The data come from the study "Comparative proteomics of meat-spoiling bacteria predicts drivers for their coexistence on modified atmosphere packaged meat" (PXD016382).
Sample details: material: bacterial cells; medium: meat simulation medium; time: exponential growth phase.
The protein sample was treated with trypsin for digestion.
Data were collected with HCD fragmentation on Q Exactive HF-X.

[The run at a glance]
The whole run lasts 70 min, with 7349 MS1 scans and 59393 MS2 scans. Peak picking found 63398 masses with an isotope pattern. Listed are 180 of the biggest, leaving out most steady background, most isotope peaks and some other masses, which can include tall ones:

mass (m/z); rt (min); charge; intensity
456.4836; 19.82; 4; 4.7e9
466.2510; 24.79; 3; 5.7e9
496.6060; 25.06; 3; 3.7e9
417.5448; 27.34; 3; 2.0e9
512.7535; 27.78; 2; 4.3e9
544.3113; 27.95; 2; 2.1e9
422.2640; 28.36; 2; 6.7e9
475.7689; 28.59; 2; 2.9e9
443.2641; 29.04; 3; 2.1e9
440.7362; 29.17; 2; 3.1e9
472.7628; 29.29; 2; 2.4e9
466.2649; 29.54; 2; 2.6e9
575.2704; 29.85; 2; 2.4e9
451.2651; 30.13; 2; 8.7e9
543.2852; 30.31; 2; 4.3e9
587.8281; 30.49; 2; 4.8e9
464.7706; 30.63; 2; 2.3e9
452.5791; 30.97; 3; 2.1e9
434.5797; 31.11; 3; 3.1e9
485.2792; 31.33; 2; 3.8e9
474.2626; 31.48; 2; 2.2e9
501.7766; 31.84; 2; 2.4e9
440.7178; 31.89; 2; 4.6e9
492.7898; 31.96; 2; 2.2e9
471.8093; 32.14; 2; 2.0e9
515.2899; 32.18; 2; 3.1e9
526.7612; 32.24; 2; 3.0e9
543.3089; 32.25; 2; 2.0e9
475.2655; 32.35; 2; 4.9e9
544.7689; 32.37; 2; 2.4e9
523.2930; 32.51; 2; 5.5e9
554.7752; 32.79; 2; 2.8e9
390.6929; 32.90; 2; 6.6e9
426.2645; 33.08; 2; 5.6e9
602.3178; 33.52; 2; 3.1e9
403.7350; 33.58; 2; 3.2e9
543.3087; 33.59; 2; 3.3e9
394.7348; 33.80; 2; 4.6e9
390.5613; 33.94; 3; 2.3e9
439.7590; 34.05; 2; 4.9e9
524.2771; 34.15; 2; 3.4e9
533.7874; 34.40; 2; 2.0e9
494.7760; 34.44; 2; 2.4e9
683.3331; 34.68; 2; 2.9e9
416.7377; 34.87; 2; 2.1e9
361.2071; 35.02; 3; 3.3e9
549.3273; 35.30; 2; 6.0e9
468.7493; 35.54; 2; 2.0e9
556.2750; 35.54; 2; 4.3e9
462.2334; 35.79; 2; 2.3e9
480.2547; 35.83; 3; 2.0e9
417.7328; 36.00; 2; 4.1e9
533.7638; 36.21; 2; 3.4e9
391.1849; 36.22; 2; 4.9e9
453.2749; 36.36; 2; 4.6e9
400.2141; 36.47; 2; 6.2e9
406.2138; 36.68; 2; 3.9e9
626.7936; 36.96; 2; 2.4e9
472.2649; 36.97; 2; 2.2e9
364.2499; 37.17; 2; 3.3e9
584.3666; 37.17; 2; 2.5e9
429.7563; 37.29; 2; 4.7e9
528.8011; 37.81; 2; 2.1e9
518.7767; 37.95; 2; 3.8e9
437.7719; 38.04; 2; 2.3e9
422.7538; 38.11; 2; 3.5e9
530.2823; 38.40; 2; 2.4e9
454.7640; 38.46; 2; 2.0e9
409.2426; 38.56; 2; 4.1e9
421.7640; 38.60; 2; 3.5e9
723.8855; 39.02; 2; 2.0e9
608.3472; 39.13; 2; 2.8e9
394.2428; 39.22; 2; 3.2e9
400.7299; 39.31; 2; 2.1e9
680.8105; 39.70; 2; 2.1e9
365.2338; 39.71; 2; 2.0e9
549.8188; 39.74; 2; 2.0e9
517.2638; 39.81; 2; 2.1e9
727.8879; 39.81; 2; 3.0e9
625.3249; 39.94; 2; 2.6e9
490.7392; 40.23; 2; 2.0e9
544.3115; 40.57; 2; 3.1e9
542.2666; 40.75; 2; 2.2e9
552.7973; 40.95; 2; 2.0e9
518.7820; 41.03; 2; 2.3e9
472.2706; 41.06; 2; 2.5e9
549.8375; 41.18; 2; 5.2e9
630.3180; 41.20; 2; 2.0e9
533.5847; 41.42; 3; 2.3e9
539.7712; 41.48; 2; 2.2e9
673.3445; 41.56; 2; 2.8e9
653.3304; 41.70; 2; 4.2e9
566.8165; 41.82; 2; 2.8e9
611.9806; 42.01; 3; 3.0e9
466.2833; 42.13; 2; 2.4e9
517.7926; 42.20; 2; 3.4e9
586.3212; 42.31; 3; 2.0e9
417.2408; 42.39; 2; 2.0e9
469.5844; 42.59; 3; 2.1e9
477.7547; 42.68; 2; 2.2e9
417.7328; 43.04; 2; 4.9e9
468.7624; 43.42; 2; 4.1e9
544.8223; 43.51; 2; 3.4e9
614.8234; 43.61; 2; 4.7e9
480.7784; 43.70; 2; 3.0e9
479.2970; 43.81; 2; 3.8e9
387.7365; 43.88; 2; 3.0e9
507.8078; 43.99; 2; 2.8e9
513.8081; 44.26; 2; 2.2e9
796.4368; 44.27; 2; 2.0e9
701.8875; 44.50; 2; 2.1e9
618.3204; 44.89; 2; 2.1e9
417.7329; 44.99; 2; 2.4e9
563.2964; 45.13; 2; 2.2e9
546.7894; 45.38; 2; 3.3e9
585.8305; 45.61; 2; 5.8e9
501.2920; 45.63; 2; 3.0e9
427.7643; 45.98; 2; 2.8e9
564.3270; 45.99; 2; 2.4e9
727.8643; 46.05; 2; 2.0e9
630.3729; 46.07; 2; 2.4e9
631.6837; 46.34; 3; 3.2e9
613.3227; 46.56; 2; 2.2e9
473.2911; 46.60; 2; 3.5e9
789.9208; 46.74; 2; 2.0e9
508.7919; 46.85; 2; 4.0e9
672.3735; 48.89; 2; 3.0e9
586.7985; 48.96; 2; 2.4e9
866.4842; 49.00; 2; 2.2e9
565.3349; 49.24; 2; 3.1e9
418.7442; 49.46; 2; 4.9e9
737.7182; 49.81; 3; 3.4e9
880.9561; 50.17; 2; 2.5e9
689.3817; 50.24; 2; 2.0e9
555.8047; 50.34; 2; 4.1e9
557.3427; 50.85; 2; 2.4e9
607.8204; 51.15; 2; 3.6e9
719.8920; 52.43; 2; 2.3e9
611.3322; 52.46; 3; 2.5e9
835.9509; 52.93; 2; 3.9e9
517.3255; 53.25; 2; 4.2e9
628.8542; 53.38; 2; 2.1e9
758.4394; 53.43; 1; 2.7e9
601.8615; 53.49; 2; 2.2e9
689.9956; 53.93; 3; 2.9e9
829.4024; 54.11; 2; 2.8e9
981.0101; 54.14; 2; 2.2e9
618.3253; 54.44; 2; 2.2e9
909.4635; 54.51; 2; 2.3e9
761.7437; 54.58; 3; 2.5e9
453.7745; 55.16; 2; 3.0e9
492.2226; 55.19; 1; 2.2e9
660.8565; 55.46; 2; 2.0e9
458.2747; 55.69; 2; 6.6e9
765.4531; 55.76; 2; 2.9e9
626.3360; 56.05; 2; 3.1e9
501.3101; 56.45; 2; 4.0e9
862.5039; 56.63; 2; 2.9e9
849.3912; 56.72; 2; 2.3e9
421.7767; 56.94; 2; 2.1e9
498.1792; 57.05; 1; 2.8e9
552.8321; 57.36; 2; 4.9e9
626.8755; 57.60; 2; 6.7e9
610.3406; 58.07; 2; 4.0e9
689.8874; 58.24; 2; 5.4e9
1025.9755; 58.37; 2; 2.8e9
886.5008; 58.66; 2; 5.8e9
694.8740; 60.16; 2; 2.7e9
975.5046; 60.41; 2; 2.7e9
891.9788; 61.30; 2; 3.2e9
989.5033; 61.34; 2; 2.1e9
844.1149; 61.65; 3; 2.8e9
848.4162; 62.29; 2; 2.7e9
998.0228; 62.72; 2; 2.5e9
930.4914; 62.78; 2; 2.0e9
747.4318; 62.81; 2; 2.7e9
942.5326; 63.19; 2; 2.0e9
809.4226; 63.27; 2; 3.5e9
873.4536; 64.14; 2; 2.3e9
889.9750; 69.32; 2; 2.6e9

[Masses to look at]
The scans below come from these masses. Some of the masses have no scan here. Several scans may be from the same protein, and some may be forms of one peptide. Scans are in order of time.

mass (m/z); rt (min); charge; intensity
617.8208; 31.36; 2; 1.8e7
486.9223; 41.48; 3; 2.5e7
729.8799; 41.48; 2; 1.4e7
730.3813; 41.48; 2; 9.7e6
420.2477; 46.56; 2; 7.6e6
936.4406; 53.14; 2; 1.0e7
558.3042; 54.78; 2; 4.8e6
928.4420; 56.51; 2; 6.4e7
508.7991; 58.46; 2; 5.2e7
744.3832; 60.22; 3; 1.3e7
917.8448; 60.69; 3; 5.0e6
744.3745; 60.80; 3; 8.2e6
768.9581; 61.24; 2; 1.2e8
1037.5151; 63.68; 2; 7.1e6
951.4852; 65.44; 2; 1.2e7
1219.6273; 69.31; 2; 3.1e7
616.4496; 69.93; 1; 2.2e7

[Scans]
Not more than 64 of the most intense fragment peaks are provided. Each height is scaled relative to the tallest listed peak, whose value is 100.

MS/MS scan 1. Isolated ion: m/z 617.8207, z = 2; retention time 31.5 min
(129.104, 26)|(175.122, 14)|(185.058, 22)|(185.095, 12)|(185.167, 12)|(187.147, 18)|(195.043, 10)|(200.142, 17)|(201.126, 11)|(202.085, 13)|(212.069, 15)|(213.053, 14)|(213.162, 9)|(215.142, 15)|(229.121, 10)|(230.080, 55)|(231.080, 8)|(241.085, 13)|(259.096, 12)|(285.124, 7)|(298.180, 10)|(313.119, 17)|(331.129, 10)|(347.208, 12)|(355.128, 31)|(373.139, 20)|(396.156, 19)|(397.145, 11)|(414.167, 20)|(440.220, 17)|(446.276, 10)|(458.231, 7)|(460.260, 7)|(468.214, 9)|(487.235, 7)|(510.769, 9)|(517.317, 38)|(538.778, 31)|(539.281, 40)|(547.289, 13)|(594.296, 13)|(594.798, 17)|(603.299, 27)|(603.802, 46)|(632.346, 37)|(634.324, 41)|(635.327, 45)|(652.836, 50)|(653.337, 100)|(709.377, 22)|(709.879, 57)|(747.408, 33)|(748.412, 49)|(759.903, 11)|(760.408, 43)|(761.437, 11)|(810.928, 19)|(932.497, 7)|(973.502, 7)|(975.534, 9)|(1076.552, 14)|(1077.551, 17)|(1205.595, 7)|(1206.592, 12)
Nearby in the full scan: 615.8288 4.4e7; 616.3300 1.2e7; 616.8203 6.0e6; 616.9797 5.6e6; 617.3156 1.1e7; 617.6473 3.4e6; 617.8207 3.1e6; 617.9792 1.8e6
Explained peaks:
748.412 y8+ M+1
635.327 y7+ M+1
634.324 y7+
747.408 y8+
355.128 b3-H2O+
129.104 y1-H2O+
373.139 b3+
200.142 y2-H2O+
241.085 b2-H2O+
547.289 y6+
259.096 b2+
201.126 y2-NH3+
468.214 b4-H2O+
460.260 y5+
Leading candidate: EENIISSGGQAK isolated at M+2
How sure: 90%
Alternatives: none
From: S4 domain-containing protein YaaA (yaaA, A0A9Q3SY88)

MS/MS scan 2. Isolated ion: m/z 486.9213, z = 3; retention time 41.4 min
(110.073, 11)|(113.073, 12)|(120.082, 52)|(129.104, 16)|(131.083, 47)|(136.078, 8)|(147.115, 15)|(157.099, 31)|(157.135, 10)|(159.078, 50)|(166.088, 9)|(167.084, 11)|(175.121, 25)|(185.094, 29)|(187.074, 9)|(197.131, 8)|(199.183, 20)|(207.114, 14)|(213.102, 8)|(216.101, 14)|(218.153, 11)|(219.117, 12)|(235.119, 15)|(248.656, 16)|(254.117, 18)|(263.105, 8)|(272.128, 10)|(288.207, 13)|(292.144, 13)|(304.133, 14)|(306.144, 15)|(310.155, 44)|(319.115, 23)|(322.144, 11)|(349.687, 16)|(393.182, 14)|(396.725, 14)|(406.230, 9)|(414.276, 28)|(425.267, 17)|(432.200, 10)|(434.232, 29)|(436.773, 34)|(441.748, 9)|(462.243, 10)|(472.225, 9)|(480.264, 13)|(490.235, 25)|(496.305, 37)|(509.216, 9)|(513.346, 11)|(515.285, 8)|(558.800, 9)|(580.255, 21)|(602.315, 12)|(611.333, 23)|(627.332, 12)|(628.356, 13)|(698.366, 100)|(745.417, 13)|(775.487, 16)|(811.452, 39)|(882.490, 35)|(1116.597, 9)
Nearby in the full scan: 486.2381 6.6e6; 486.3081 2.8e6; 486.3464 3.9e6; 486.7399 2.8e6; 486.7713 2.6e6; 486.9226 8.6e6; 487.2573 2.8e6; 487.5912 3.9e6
Explained peaks:
698.366 y6+
120.082 imm(F)
159.078 b2+
131.083 a2+
811.452 y7+
496.305 y4+
882.490 y8+
157.099 SP-CO internal
185.094 SP internal
434.232 y12+++
175.121 y1+
490.235 PSSFA internal
611.333 y5+
254.117 SPS-H2O internal
425.267 y3+
248.656 y4++
349.687 y6++
304.133 SSF-H2O internal
393.182 SSFA internal
288.207 y2+
219.117 FA internal
602.315 y11++
167.084 SP-H2O internal
110.073 imm(H)
322.144 SSF internal
272.128 SPS internal
441.748 y8++
406.230 y7++
558.800 y10++
1116.597 y10+
187.074 DA internal
515.285 y9++
Leading candidate: ASPSSFAISDAHLR
How sure: 99%
Alternatives: none
From: Amino acid transporter (C122C_1961, A0ABM9V0P4)

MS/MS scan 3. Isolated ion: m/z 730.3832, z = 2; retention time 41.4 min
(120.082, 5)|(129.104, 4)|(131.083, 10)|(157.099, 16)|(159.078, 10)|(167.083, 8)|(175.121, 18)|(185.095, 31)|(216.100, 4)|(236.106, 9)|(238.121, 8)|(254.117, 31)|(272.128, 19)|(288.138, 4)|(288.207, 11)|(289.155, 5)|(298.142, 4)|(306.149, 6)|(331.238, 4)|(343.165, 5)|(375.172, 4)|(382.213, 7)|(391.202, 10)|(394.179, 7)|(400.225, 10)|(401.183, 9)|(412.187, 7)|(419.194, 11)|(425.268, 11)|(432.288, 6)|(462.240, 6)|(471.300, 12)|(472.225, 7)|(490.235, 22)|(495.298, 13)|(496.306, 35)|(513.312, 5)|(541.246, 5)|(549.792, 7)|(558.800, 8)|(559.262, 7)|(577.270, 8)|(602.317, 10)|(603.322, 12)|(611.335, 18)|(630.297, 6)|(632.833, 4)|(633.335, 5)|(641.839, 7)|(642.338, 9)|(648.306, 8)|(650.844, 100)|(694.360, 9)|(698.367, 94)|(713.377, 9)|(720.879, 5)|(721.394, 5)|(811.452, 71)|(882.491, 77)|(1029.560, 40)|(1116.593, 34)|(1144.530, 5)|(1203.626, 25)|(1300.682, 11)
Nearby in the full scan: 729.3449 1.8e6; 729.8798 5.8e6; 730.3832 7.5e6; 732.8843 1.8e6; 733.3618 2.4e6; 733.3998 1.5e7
Explained peaks:
650.844 y12++
698.367 y6+
882.491 y8+
811.452 y7+
1029.560 y9+
496.306 y4+
1116.593 y10+
185.095 SP internal
254.117 SPS-H2O internal
1203.626 y11+
490.235 PSSFA internal
272.128 SPS internal
611.335 y5+
175.121 y1+
157.099 SP-CO internal
603.322 PSSFAI internal
425.268 y3+
419.194 PSSF internal
1300.682 y12+
288.207 y2+
159.078 b2+
131.083 a2+
602.317 y11++
694.360 y13++
642.338 y12-H2O++ M+1
558.800 y10++
577.270 b6+
238.121 b3-H2O+
167.083 SP-H2O internal
648.306 b7+
641.839 y12-H2O++
412.187 b5-H2O+
549.792 y10-H2O++
559.262 b6-H2O+
306.149 SFA internal
630.297 b7-H2O+
120.082 imm(F)
343.165 b4+
720.879 precursor-H2O++
288.138 SFA-H2O internal
Leading candidate: ASPSSFAISDAHLR isolated at M+1
How sure: 99%
Alternatives: none
From: Amino acid transporter (C122C_1961, A0ABM9V0P4)

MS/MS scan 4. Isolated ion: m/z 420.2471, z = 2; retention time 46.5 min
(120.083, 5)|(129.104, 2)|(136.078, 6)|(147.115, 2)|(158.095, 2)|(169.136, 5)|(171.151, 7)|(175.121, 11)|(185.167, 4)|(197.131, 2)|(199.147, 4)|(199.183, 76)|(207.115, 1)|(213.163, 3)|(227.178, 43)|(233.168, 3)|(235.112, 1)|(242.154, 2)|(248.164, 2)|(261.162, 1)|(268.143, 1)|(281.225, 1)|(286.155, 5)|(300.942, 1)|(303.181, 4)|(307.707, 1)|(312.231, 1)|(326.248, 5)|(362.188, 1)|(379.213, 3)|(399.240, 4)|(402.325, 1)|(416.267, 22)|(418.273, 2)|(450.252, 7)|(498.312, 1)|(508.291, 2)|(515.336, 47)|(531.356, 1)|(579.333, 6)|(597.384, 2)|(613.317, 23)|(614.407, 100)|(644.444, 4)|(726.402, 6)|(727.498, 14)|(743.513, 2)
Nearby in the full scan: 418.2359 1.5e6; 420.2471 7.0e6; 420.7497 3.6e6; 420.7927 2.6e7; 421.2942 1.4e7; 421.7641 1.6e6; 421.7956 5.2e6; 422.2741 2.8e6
Explained peaks:
199.183 a2+
227.178 b2+
613.317 y5+
175.121 y1+
450.252 y4+
726.402 y6+
136.078 imm(Y)
120.083 imm(F)
379.213 y3+
158.095 y1-NH3+
235.112 YA internal
362.188 y3-NH3+
207.115 YA-CO internal
Leading candidate: LLYAFGR
How sure: 99%
Alternatives: none
From: Amino acid transporter (C122C_1961, A0ABM9V0P4)
Likely interfering peptide: LLVVLQR (2+, m/z 420.79): y2+ 303.181, b3+ 326.248, y3+ 416.267, y4+ 515.336, y5+ 614.407

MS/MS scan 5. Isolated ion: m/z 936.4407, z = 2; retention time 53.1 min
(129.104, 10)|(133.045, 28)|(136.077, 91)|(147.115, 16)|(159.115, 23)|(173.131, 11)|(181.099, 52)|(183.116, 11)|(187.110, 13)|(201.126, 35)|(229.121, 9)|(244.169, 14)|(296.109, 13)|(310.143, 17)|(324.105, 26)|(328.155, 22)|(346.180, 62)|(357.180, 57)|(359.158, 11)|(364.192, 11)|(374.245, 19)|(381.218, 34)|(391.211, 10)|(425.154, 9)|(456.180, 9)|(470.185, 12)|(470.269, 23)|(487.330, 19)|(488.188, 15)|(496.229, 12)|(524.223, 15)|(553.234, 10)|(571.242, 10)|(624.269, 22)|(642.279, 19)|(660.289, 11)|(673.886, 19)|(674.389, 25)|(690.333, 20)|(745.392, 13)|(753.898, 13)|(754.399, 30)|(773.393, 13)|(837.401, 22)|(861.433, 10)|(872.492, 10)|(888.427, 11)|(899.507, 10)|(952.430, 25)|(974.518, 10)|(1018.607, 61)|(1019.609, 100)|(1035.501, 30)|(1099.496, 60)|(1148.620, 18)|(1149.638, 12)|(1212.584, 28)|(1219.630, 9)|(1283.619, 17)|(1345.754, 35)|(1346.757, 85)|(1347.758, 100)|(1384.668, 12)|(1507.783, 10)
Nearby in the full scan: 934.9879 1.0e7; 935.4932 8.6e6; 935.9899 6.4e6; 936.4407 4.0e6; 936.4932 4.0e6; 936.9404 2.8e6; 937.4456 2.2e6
Explained peaks:
1099.496 y9+
1035.501 y9-CH4SO+
1212.584 y10+
952.430 y8+
159.115 a2+
837.401 y7+
690.333 y6+
642.279 b7-H2O+
1283.619 y11+
147.115 y1+
244.169 y2+
187.110 b2+
1384.668 y12+
660.289 b7+
888.427 y8-CH4SO+
359.158 b4+
129.104 y1-H2O+
391.211 y3+
571.242 b6-H2O+
1219.630 y11-CH4SO+
Leading candidate: SVGDETAIFDFGNQM[+15.9949]PK
How sure: 99%
Alternatives: none
From: UPF0297 protein C122C_1958 (C122C_1958, A0A9Q3SY64)

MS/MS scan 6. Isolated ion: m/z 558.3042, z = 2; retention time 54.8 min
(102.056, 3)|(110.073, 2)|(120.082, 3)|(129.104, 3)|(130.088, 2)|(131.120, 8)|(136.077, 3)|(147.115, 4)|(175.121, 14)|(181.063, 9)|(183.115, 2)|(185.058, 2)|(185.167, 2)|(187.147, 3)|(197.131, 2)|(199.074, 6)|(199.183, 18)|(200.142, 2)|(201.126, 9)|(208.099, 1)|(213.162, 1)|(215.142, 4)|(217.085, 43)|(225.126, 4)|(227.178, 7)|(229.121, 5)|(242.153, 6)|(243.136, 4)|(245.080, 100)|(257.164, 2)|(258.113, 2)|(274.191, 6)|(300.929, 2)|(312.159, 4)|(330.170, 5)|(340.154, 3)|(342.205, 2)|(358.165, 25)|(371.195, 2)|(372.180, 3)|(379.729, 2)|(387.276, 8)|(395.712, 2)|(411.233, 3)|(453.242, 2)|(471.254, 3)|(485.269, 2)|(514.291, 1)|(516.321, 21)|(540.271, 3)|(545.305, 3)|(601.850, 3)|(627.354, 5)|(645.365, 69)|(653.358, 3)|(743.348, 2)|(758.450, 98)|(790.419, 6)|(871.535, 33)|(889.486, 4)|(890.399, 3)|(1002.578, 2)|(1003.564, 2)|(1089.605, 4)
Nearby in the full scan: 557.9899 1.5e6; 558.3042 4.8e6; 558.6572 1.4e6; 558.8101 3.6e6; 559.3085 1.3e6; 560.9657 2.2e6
Explained peaks:
245.080 b2+
758.450 y6+
645.365 y5+
217.085 a2+
871.535 y7+
358.165 b3+
516.321 y4+
199.183 II-CO internal
175.121 y1+
387.276 y3+
227.178 II internal
274.191 y2+
330.170 a3+
627.354 y5-H2O+
225.126 EI-H2O internal
215.142 EI-CO internal
243.136 EI internal
372.180 IEE internal
471.254 b4+
340.154 b3-H2O+
102.056 imm(E)
185.167 LV-CO internal
379.729 y6++
257.164 y2-NH3+
342.205 ELV internal
453.242 b4-H2O+
485.269 EIIE internal
213.162 LV internal
Leading candidate: DEIIEELVR
How sure: 90%
Alternatives: none
From: UPF0297 protein C122C_1958 (C122C_1958, A0A9Q3SY64)
Likely interfering peptide: LQEVLSLVHLETYK (3+, m/z 557.99): y1+ 147.115, b2+ 242.153, b3+ 371.195, y4+ 540.271, y5+ 653.358, y6+ 790.419, y7+ 889.486, y8+ 1002.578, y9+ 1089.605

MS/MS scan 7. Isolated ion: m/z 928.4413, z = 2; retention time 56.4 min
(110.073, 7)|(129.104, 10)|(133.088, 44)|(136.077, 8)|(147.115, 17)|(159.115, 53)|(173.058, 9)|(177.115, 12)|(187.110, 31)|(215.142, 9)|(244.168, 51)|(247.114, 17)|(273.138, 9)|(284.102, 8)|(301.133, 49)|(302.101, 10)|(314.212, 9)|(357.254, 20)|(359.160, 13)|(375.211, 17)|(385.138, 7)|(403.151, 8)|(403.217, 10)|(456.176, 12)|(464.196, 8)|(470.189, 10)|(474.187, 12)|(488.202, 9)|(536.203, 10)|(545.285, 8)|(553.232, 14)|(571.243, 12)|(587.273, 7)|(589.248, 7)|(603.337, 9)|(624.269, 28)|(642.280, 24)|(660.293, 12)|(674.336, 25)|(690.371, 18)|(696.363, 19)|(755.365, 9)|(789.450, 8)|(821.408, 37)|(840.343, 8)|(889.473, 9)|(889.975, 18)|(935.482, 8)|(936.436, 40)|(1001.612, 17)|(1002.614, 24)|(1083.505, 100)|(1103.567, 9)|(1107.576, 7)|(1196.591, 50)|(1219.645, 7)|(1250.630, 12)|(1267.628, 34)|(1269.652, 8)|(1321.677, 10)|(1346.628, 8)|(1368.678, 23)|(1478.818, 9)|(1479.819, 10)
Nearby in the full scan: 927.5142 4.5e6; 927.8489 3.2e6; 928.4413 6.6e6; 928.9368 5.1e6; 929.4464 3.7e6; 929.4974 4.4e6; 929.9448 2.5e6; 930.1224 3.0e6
Against scan 5, this peptide measures about 16.00 Da lighter. Recurring here: scan 5's b2+, b4+, b7+, y1+ and y2+. Shifted by that mass: scan 5's y3+ to 375.211, y6+ to 674.336, y7+ to 821.408, y8+ to 936.436, y9+ to 1083.505.
Explained peaks:
1083.505 y9+
159.115 a2+
244.168 y2+
1196.591 y10+
936.436 y8+
821.408 y7+
1267.628 y11+
187.110 b2+
674.336 y6+
642.280 b7-H2O+
1368.678 y12+
375.211 y3+
147.115 y1+
359.160 b4+
660.293 b7+
571.243 b6-H2O+
302.101 GDE internal
470.189 b5-H2O+
129.104 y1-H2O+
755.365 b8-H2O+
173.058 GD internal
488.202 b5+
403.151 GDET internal
589.248 b6+
Leading candidate: SVGDETAIFDFGNQMPK
How sure: 99%
Alternatives: none
From: UPF0297 protein C122C_1958 (C122C_1958, A0A9Q3SY64)

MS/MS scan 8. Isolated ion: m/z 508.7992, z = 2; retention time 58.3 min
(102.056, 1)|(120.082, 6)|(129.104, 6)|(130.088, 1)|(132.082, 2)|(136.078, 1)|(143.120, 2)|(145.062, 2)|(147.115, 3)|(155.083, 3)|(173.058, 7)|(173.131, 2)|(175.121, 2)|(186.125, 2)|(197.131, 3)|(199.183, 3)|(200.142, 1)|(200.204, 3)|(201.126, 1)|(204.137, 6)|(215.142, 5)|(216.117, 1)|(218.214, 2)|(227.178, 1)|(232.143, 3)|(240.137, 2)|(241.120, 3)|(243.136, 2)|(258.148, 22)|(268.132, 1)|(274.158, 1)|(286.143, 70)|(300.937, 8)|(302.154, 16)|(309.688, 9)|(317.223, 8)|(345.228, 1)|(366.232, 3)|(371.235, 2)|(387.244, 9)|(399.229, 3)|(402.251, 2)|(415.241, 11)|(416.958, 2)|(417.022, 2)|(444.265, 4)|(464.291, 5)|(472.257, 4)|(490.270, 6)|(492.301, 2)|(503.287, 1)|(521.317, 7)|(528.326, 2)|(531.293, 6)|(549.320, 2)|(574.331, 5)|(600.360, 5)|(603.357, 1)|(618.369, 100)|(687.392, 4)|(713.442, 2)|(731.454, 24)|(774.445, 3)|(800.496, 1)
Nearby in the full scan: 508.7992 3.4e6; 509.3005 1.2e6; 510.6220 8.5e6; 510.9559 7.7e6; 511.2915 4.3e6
Explained peaks:
618.369 y6+
286.143 b3+
731.454 y7+
258.148 a3+
302.154 PGF internal
415.241 LPGF internal
309.688 y6++
317.223 y3+
173.058 b2+
521.317 y5+
120.082 imm(F)
204.137 y2+
129.104 y1-H2O+
464.291 y4+
155.083 PG internal
199.183 LL-CO internal
147.115 y1+
399.229 b4+
366.232 y7++
186.125 y2-H2O+
145.062 a2+
371.235 a4+
268.132 b3-H2O+
130.088 y1-NH3+
227.178 LL internal
Leading candidate: DGLLPGFLGK
How sure: 99%
Alternatives: none
From: Amino acid transporter (C122C_1961, A0ABM9V0P4)

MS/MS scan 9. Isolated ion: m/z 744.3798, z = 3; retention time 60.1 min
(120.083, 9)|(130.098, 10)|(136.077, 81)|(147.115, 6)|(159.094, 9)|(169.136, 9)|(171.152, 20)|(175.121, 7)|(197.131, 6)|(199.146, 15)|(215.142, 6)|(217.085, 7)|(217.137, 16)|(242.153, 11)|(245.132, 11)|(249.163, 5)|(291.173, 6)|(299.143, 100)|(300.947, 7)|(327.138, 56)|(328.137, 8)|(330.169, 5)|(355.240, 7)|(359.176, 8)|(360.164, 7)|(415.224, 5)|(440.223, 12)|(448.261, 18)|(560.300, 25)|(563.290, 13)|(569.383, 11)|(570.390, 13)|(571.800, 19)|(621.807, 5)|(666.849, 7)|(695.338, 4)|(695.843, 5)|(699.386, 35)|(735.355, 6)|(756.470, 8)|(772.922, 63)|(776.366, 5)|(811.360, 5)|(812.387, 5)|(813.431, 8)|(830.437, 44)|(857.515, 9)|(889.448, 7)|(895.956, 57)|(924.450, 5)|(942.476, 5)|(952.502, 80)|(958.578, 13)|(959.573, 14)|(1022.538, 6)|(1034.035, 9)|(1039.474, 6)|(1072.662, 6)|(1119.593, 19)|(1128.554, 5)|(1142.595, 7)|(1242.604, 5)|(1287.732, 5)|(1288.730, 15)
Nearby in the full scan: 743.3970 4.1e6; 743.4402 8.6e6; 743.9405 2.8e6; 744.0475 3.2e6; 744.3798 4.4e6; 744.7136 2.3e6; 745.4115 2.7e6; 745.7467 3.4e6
Explained peaks:
299.143 a2+
136.077 imm(Y)
952.502 y16++
772.922 y13++
895.956 y15++
327.138 b2+
830.437 y14++
699.386 y12++
217.137 FP-CO internal
440.223 b3+
245.132 FP internal
1034.035 y17++
169.136 PV-CO internal
120.083 imm(F)
175.121 y1+
360.164 LMD internal
197.131 PV internal
Leading candidate: YYLMDFPVLLNGETENRR isolated at M+1
How sure: 90%
Alternatives: none
From: S4 domain-containing protein YaaA (yaaA, A0A9Q3SY88)

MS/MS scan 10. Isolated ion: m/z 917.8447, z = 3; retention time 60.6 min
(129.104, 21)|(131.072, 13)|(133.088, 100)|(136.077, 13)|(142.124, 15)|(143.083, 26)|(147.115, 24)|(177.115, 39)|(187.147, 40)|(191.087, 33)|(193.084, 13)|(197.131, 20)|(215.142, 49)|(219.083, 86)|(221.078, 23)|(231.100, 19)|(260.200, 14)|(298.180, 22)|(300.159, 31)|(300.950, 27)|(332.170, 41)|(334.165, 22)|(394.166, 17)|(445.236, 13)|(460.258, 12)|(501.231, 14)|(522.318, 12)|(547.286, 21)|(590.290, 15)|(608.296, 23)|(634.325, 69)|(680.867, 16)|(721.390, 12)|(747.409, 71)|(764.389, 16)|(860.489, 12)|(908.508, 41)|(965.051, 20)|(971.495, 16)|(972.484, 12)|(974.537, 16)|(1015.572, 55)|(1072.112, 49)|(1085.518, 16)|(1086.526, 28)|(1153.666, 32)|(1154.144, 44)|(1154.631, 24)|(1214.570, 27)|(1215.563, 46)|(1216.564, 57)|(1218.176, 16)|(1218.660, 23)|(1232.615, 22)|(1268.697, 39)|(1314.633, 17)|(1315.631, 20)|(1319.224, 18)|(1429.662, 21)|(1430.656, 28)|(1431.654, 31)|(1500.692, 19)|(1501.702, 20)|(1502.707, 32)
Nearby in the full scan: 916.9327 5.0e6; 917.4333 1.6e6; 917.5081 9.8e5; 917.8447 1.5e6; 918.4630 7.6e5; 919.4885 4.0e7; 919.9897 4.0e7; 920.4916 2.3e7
Explained peaks:
747.409 y8+
634.325 y7+
1015.572 y19++
215.142 b2+
1072.112 y20++
908.508 y17++
187.147 a2+
1268.697 y23++
147.115 y1+
608.296 b5+
1232.615 y12+
298.180 b3-H2O+
547.286 y6+
129.104 y1-H2O+
965.051 y18++
197.131 b2-H2O+
231.100 TE internal
1319.224 y24++
394.166 TEY internal
974.537 y10+
1218.176 y22++
680.867 y13++
590.290 b5-H2O+
445.236 b4+
136.077 imm(Y)
721.390 b6+
860.489 y9+
460.258 y5+
Leading candidate: ITTEYITLTQLLKEENIISSGGQAK isolated at M+1
How sure: 99%
Alternatives: none
From: S4 domain-containing protein YaaA (yaaA, A0A9Q3SY88)

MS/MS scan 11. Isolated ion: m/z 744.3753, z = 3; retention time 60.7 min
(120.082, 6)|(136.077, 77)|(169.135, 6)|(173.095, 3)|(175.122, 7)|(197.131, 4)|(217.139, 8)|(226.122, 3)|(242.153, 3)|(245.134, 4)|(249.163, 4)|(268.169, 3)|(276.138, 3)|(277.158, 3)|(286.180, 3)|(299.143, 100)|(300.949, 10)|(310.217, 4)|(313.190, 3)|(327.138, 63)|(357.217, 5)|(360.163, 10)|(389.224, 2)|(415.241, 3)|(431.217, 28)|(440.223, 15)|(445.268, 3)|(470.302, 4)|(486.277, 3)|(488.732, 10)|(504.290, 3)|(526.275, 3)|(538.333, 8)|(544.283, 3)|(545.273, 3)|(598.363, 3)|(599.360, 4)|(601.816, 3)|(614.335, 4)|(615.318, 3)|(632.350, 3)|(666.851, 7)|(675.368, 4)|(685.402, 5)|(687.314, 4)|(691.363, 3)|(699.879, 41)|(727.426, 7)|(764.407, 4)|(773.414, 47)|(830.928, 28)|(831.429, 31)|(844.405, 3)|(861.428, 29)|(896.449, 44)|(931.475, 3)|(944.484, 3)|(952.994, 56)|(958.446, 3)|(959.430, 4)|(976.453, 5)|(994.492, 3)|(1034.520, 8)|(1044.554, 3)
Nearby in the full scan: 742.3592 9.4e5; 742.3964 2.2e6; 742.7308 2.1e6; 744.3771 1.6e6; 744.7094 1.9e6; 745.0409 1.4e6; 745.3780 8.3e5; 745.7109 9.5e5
Explained peaks:
299.143 a2+
136.077 imm(Y)
327.138 b2+
952.994 y16++
773.414 y13++
896.449 y15++
699.879 y12++
831.429 y14++ M+1
861.428 y7+
431.217 y7++
830.928 y14++
440.223 b3+
488.732 y8++
360.163 LMD internal
538.333 PVLLN[+0.9840] internal
217.139 LM-CO internal
1034.520 y17++
175.122 y1+
169.135 PV-CO internal
120.082 imm(F)
976.453 y8+
310.217 PVL internal
675.368 y5+
249.163 YL-CO internal
245.134 LM internal
959.430 y8-NH3+
197.131 PV internal
764.407 y13-H2O++
601.816 y10++
277.158 YL internal
445.268 y3+
958.446 y8-H2O+
844.405 y7-NH3+
691.363 y12-NH3++
545.273 y9++
944.484 y16-NH3++
Leading candidate: YYLMDFPVLLN[+0.9840]GETENRR
How sure: 99%
Alternatives: none
From: S4 domain-containing protein YaaA (yaaA, A0A9Q3SY88)

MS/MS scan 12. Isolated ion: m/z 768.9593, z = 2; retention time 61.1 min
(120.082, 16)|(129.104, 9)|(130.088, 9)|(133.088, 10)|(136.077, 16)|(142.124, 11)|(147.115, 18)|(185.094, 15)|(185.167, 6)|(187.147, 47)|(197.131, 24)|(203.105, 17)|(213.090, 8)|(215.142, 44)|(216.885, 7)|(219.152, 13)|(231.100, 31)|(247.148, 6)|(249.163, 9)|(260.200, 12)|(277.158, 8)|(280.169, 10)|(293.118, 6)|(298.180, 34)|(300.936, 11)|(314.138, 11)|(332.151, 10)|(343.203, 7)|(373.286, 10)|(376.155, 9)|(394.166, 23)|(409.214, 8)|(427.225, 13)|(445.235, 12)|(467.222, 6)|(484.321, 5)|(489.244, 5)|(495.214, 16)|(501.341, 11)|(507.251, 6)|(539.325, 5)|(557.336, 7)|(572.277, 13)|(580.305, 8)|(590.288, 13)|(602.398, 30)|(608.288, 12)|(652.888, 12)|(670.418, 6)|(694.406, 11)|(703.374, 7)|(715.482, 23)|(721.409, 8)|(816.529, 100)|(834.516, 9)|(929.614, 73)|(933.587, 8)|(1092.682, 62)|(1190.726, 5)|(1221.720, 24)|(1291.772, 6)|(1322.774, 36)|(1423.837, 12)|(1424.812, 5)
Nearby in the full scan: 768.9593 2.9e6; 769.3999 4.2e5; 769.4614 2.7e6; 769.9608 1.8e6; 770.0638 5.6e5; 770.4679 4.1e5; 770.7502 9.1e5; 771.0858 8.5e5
Explained peaks:
816.529 y7+
929.614 y8+
1092.682 y9+
187.147 a2+
215.142 b2+
1322.774 y11+
298.180 b3-H2O+
231.100 TE internal
602.398 y5+
1221.720 y10+
197.131 b2-H2O+
715.482 y6+
394.166 TEY internal
147.115 y1+
203.105 TT internal
495.214 TTEY internal
136.077 imm(Y)
185.094 TT-H2O internal
427.225 b4-H2O+
590.288 b5-H2O+
260.200 y2+
652.888 y11-H2O++
445.235 b4+
314.138 TTE-H2O internal
501.341 y4+
332.151 TTE internal
373.286 y3+
376.155 TEY-H2O internal
129.104 y1-H2O+
249.163 YI-CO internal
130.088 y1-NH3+
213.090 TE-H2O internal
277.158 YI internal
703.374 b6-H2O+
343.203 LTQ internal
293.118 EY internal
507.251 TEYI internal
484.321 y4-NH3+
Leading candidate: ITTEYITLTQLLK
How sure: 99%
Alternatives: none
From: S4 domain-containing protein YaaA (yaaA, A0A9Q3SY88)

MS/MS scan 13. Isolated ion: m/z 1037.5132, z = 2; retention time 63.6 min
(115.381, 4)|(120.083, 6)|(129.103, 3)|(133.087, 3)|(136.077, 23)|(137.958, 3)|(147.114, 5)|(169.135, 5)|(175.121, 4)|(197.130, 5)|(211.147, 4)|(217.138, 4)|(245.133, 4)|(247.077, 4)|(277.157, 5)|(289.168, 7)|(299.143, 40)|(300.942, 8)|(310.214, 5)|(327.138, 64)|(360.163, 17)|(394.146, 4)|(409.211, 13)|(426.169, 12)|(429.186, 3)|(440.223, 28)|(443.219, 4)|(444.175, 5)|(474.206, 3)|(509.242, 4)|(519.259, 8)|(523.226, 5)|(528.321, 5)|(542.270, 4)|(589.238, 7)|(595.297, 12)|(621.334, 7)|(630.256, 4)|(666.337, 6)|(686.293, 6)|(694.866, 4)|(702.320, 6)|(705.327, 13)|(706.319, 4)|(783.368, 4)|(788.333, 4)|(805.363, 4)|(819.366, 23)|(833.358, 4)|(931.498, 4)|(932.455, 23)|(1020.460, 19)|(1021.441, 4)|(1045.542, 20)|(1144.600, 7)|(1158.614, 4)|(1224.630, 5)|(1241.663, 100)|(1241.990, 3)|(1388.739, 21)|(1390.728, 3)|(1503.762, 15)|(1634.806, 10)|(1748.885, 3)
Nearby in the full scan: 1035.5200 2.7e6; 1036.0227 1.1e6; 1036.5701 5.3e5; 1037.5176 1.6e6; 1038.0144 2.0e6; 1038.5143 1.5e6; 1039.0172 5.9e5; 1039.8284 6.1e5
Against scan 11, this peptide measures about 157.09 Da lighter. The peaks in common include that scan's b2+, b3+ and y1+. Shifted by that mass, divided by the ion's charge: that scan's y8+ to 819.366 (y7+ here), y12++ to 621.334 (y11++ here), y13++ to 694.866 (y12++ here).
Explained peaks:
1241.663 y11+
327.138 b2+
299.143 a2+
440.223 b3+
136.077 imm(Y)
932.455 y8+
819.366 y7+
1388.739 y12+
1045.542 y9+
360.163 LMD internal
1503.762 y13+
705.327 y6+
1634.806 y14+
519.259 y4+
1144.600 y10+
621.334 y11++
289.168 y2+
686.293 b5+
120.083 imm(F)
1224.630 y11-NH3+
277.157 YL internal
310.214 PVL internal
169.135 PV-CO internal
523.226 YLMD internal
197.130 PV internal
394.146 MDF internal
694.866 y12++
245.133 LM internal
833.358 b6+
805.363 a6+
247.077 MD internal
217.138 LM-CO internal
175.121 y1+
Leading candidate: YYLMDFPVLLNGETENR
How sure: 99%
Alternatives: none
From: S4 domain-containing protein YaaA (yaaA, A0A9Q3SY88)

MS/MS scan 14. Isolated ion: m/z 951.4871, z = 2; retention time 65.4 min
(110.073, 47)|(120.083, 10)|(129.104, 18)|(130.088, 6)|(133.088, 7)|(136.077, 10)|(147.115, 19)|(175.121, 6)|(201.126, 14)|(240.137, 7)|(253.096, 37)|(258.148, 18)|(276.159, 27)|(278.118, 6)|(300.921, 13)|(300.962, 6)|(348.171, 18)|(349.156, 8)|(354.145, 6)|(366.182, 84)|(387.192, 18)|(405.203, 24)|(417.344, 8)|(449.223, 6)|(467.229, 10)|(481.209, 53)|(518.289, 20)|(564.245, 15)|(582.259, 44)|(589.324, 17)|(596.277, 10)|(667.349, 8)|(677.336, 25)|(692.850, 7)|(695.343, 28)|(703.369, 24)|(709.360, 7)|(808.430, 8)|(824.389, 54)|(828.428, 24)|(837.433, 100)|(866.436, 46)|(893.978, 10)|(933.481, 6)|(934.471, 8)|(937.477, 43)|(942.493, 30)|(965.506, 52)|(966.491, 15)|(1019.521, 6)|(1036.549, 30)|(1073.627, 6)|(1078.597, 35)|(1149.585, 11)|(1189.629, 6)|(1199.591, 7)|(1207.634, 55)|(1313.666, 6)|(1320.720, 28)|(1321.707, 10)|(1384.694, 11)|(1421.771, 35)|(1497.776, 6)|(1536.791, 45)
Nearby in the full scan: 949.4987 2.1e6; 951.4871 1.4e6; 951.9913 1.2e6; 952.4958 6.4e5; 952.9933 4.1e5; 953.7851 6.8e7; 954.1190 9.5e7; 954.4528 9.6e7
Explained peaks:
837.433 y14++
366.182 b3+
1207.634 y10+
824.389 b7+
481.209 b4+
965.506 y8+
110.073 imm(H)
866.436 y7+
1536.791 y13+
582.259 b5+
937.477 b8+
253.096 HD internal
1421.771 y12+
1078.597 y9+
1036.549 b9+
942.493 precursor-H2O++
1320.720 y11+
695.343 b6+
276.159 y2+
677.336 b6-H2O+
405.203 y3+
828.428 y14-H2O++
703.369 y6+
518.289 y4+
147.115 y1+
348.171 b3-H2O+
387.192 y3-H2O+
258.148 y2-H2O+
129.104 y1-H2O+
589.324 y5+
564.245 b5-H2O+
201.126 a2+
1384.694 b12+
893.978 y15++
136.077 imm(Y)
467.229 IHDT internal
667.349 a6+
349.156 YNA internal
692.850 b12++
130.088 y1-NH3+
354.145 HDT internal
278.118 YN internal
1497.776 b13+
1189.629 y10-H2O+
Leading candidate: DIHDTLEIVYNALEEK
How sure: 99%
Alternatives: none
From: UPF0297 protein C122C_1958 (C122C_1958, A0A9Q3SY64)

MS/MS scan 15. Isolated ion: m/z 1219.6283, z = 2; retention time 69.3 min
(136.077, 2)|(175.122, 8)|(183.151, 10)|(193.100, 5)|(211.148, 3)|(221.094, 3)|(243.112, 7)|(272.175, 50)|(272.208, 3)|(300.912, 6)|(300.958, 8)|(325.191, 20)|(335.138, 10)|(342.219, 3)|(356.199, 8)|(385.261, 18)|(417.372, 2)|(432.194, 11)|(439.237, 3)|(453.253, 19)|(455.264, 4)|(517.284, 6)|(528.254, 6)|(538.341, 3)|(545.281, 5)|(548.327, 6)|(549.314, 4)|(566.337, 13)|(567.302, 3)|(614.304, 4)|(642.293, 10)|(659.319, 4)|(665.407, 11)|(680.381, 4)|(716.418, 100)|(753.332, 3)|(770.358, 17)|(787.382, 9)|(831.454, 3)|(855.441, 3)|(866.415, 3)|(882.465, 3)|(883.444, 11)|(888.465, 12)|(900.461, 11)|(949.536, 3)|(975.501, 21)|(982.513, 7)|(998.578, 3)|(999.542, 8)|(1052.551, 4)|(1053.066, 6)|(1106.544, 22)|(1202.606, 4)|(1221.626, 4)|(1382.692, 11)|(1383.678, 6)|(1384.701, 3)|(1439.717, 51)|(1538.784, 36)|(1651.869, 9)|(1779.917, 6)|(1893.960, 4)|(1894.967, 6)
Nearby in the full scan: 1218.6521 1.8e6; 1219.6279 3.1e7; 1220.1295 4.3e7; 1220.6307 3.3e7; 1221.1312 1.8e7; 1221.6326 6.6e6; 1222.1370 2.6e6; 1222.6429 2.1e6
Explained peaks:
716.418 y6+
1439.717 y13+
272.175 y2+
1538.784 y14+
1106.544 y10+
975.501 y9+
325.191 NPI internal
453.253 PINQ internal
385.261 y3+
770.358 b7-NH3+
566.337 PINQI internal
888.465 y8+
665.407 PINQIV internal
1382.692 y12+
900.461 b8+
432.194 b4+
883.444 b8-NH3+
642.293 b6-NH3+
335.138 b3+
183.151 PI-CO internal
1651.869 y15+
787.382 b7+
356.199 INQ internal
175.122 y1+
999.542 b9+
243.112 NQ internal
982.513 b9-NH3+
1894.967 y17+ M+1
517.284 a5+
1779.917 y16+
528.254 b5-NH3+
548.327 y4+
193.100 a2+
545.281 b5+
1052.551 y19++
1893.960 y17+
1202.606 b11-NH3+
455.264 NQIV internal
659.319 b6+
439.237 NPIN internal
221.094 b2+
831.454 y7+
882.465 b8-H2O+
211.148 PI internal
136.077 imm(Y)
Leading candidate: GYNPINQIVGYLMSGDPAYIPR
How sure: 99%
Alternatives: none
From: UPF0297 protein C122C_1958 (C122C_1958, A0A9Q3SY64)

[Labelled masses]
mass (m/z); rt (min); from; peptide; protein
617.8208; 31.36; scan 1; EENIISSGGQAK isolated at M+2; yaaA
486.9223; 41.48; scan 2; ASPSSFAISDAHLR; Amino acid transporter (A0ABM9V0P4)
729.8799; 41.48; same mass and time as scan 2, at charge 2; ASPSSFAISDAHLR; Amino acid transporter (A0ABM9V0P4)
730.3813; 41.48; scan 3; ASPSSFAISDAHLR isolated at M+1; Amino acid transporter (A0ABM9V0P4)
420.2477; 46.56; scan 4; LLYAFGR; Amino acid transporter (A0ABM9V0P4)
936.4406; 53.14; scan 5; SVGDETAIFDFGNQM[+15.9949]PK; UPF0297 protein C122C_1958 (A0A9Q3SY64)
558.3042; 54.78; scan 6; DEIIEELVR; UPF0297 protein C122C_1958 (A0A9Q3SY64)
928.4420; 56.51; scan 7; SVGDETAIFDFGNQMPK; UPF0297 protein C122C_1958 (A0A9Q3SY64)
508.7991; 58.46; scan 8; DGLLPGFLGK; Amino acid transporter (A0ABM9V0P4)
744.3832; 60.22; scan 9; YYLMDFPVLLNGETENRR isolated at M+1; yaaA
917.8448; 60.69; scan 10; ITTEYITLTQLLKEENIISSGGQAK isolated at M+1; yaaA
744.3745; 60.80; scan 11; YYLMDFPVLLN[+0.9840]GETENRR; yaaA
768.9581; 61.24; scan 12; ITTEYITLTQLLK; yaaA
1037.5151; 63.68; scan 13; YYLMDFPVLLNGETENR; yaaA
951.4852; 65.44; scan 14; DIHDTLEIVYNALEEK; UPF0297 protein C122C_1958 (A0A9Q3SY64)
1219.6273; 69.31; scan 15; GYNPINQIVGYLMSGDPAYIPR; UPF0297 protein C122C_1958 (A0A9Q3SY64)
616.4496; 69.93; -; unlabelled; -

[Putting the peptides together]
- Scans 1, 9, 10, 11, 12 and 13: 5 peptides of S4 domain-containing protein YaaA (yaaA, A0A9Q3SY88). These scans cover residues 7-49 of its 153 residues.
- Scans 2, 3, 4 and 8: 3 peptides of Amino acid transporter (C122C_1961, A0ABM9V0P4). These scans cover residues 14-27 and 340-356 of its 476 residues.
- Scans 5, 6, 7, 14 and 15: 4 peptides of UPF0297 protein C122C_1958 (C122C_1958, A0A9Q3SY64). These scans cover residues 2-56 and 70-78 of its 83 residues.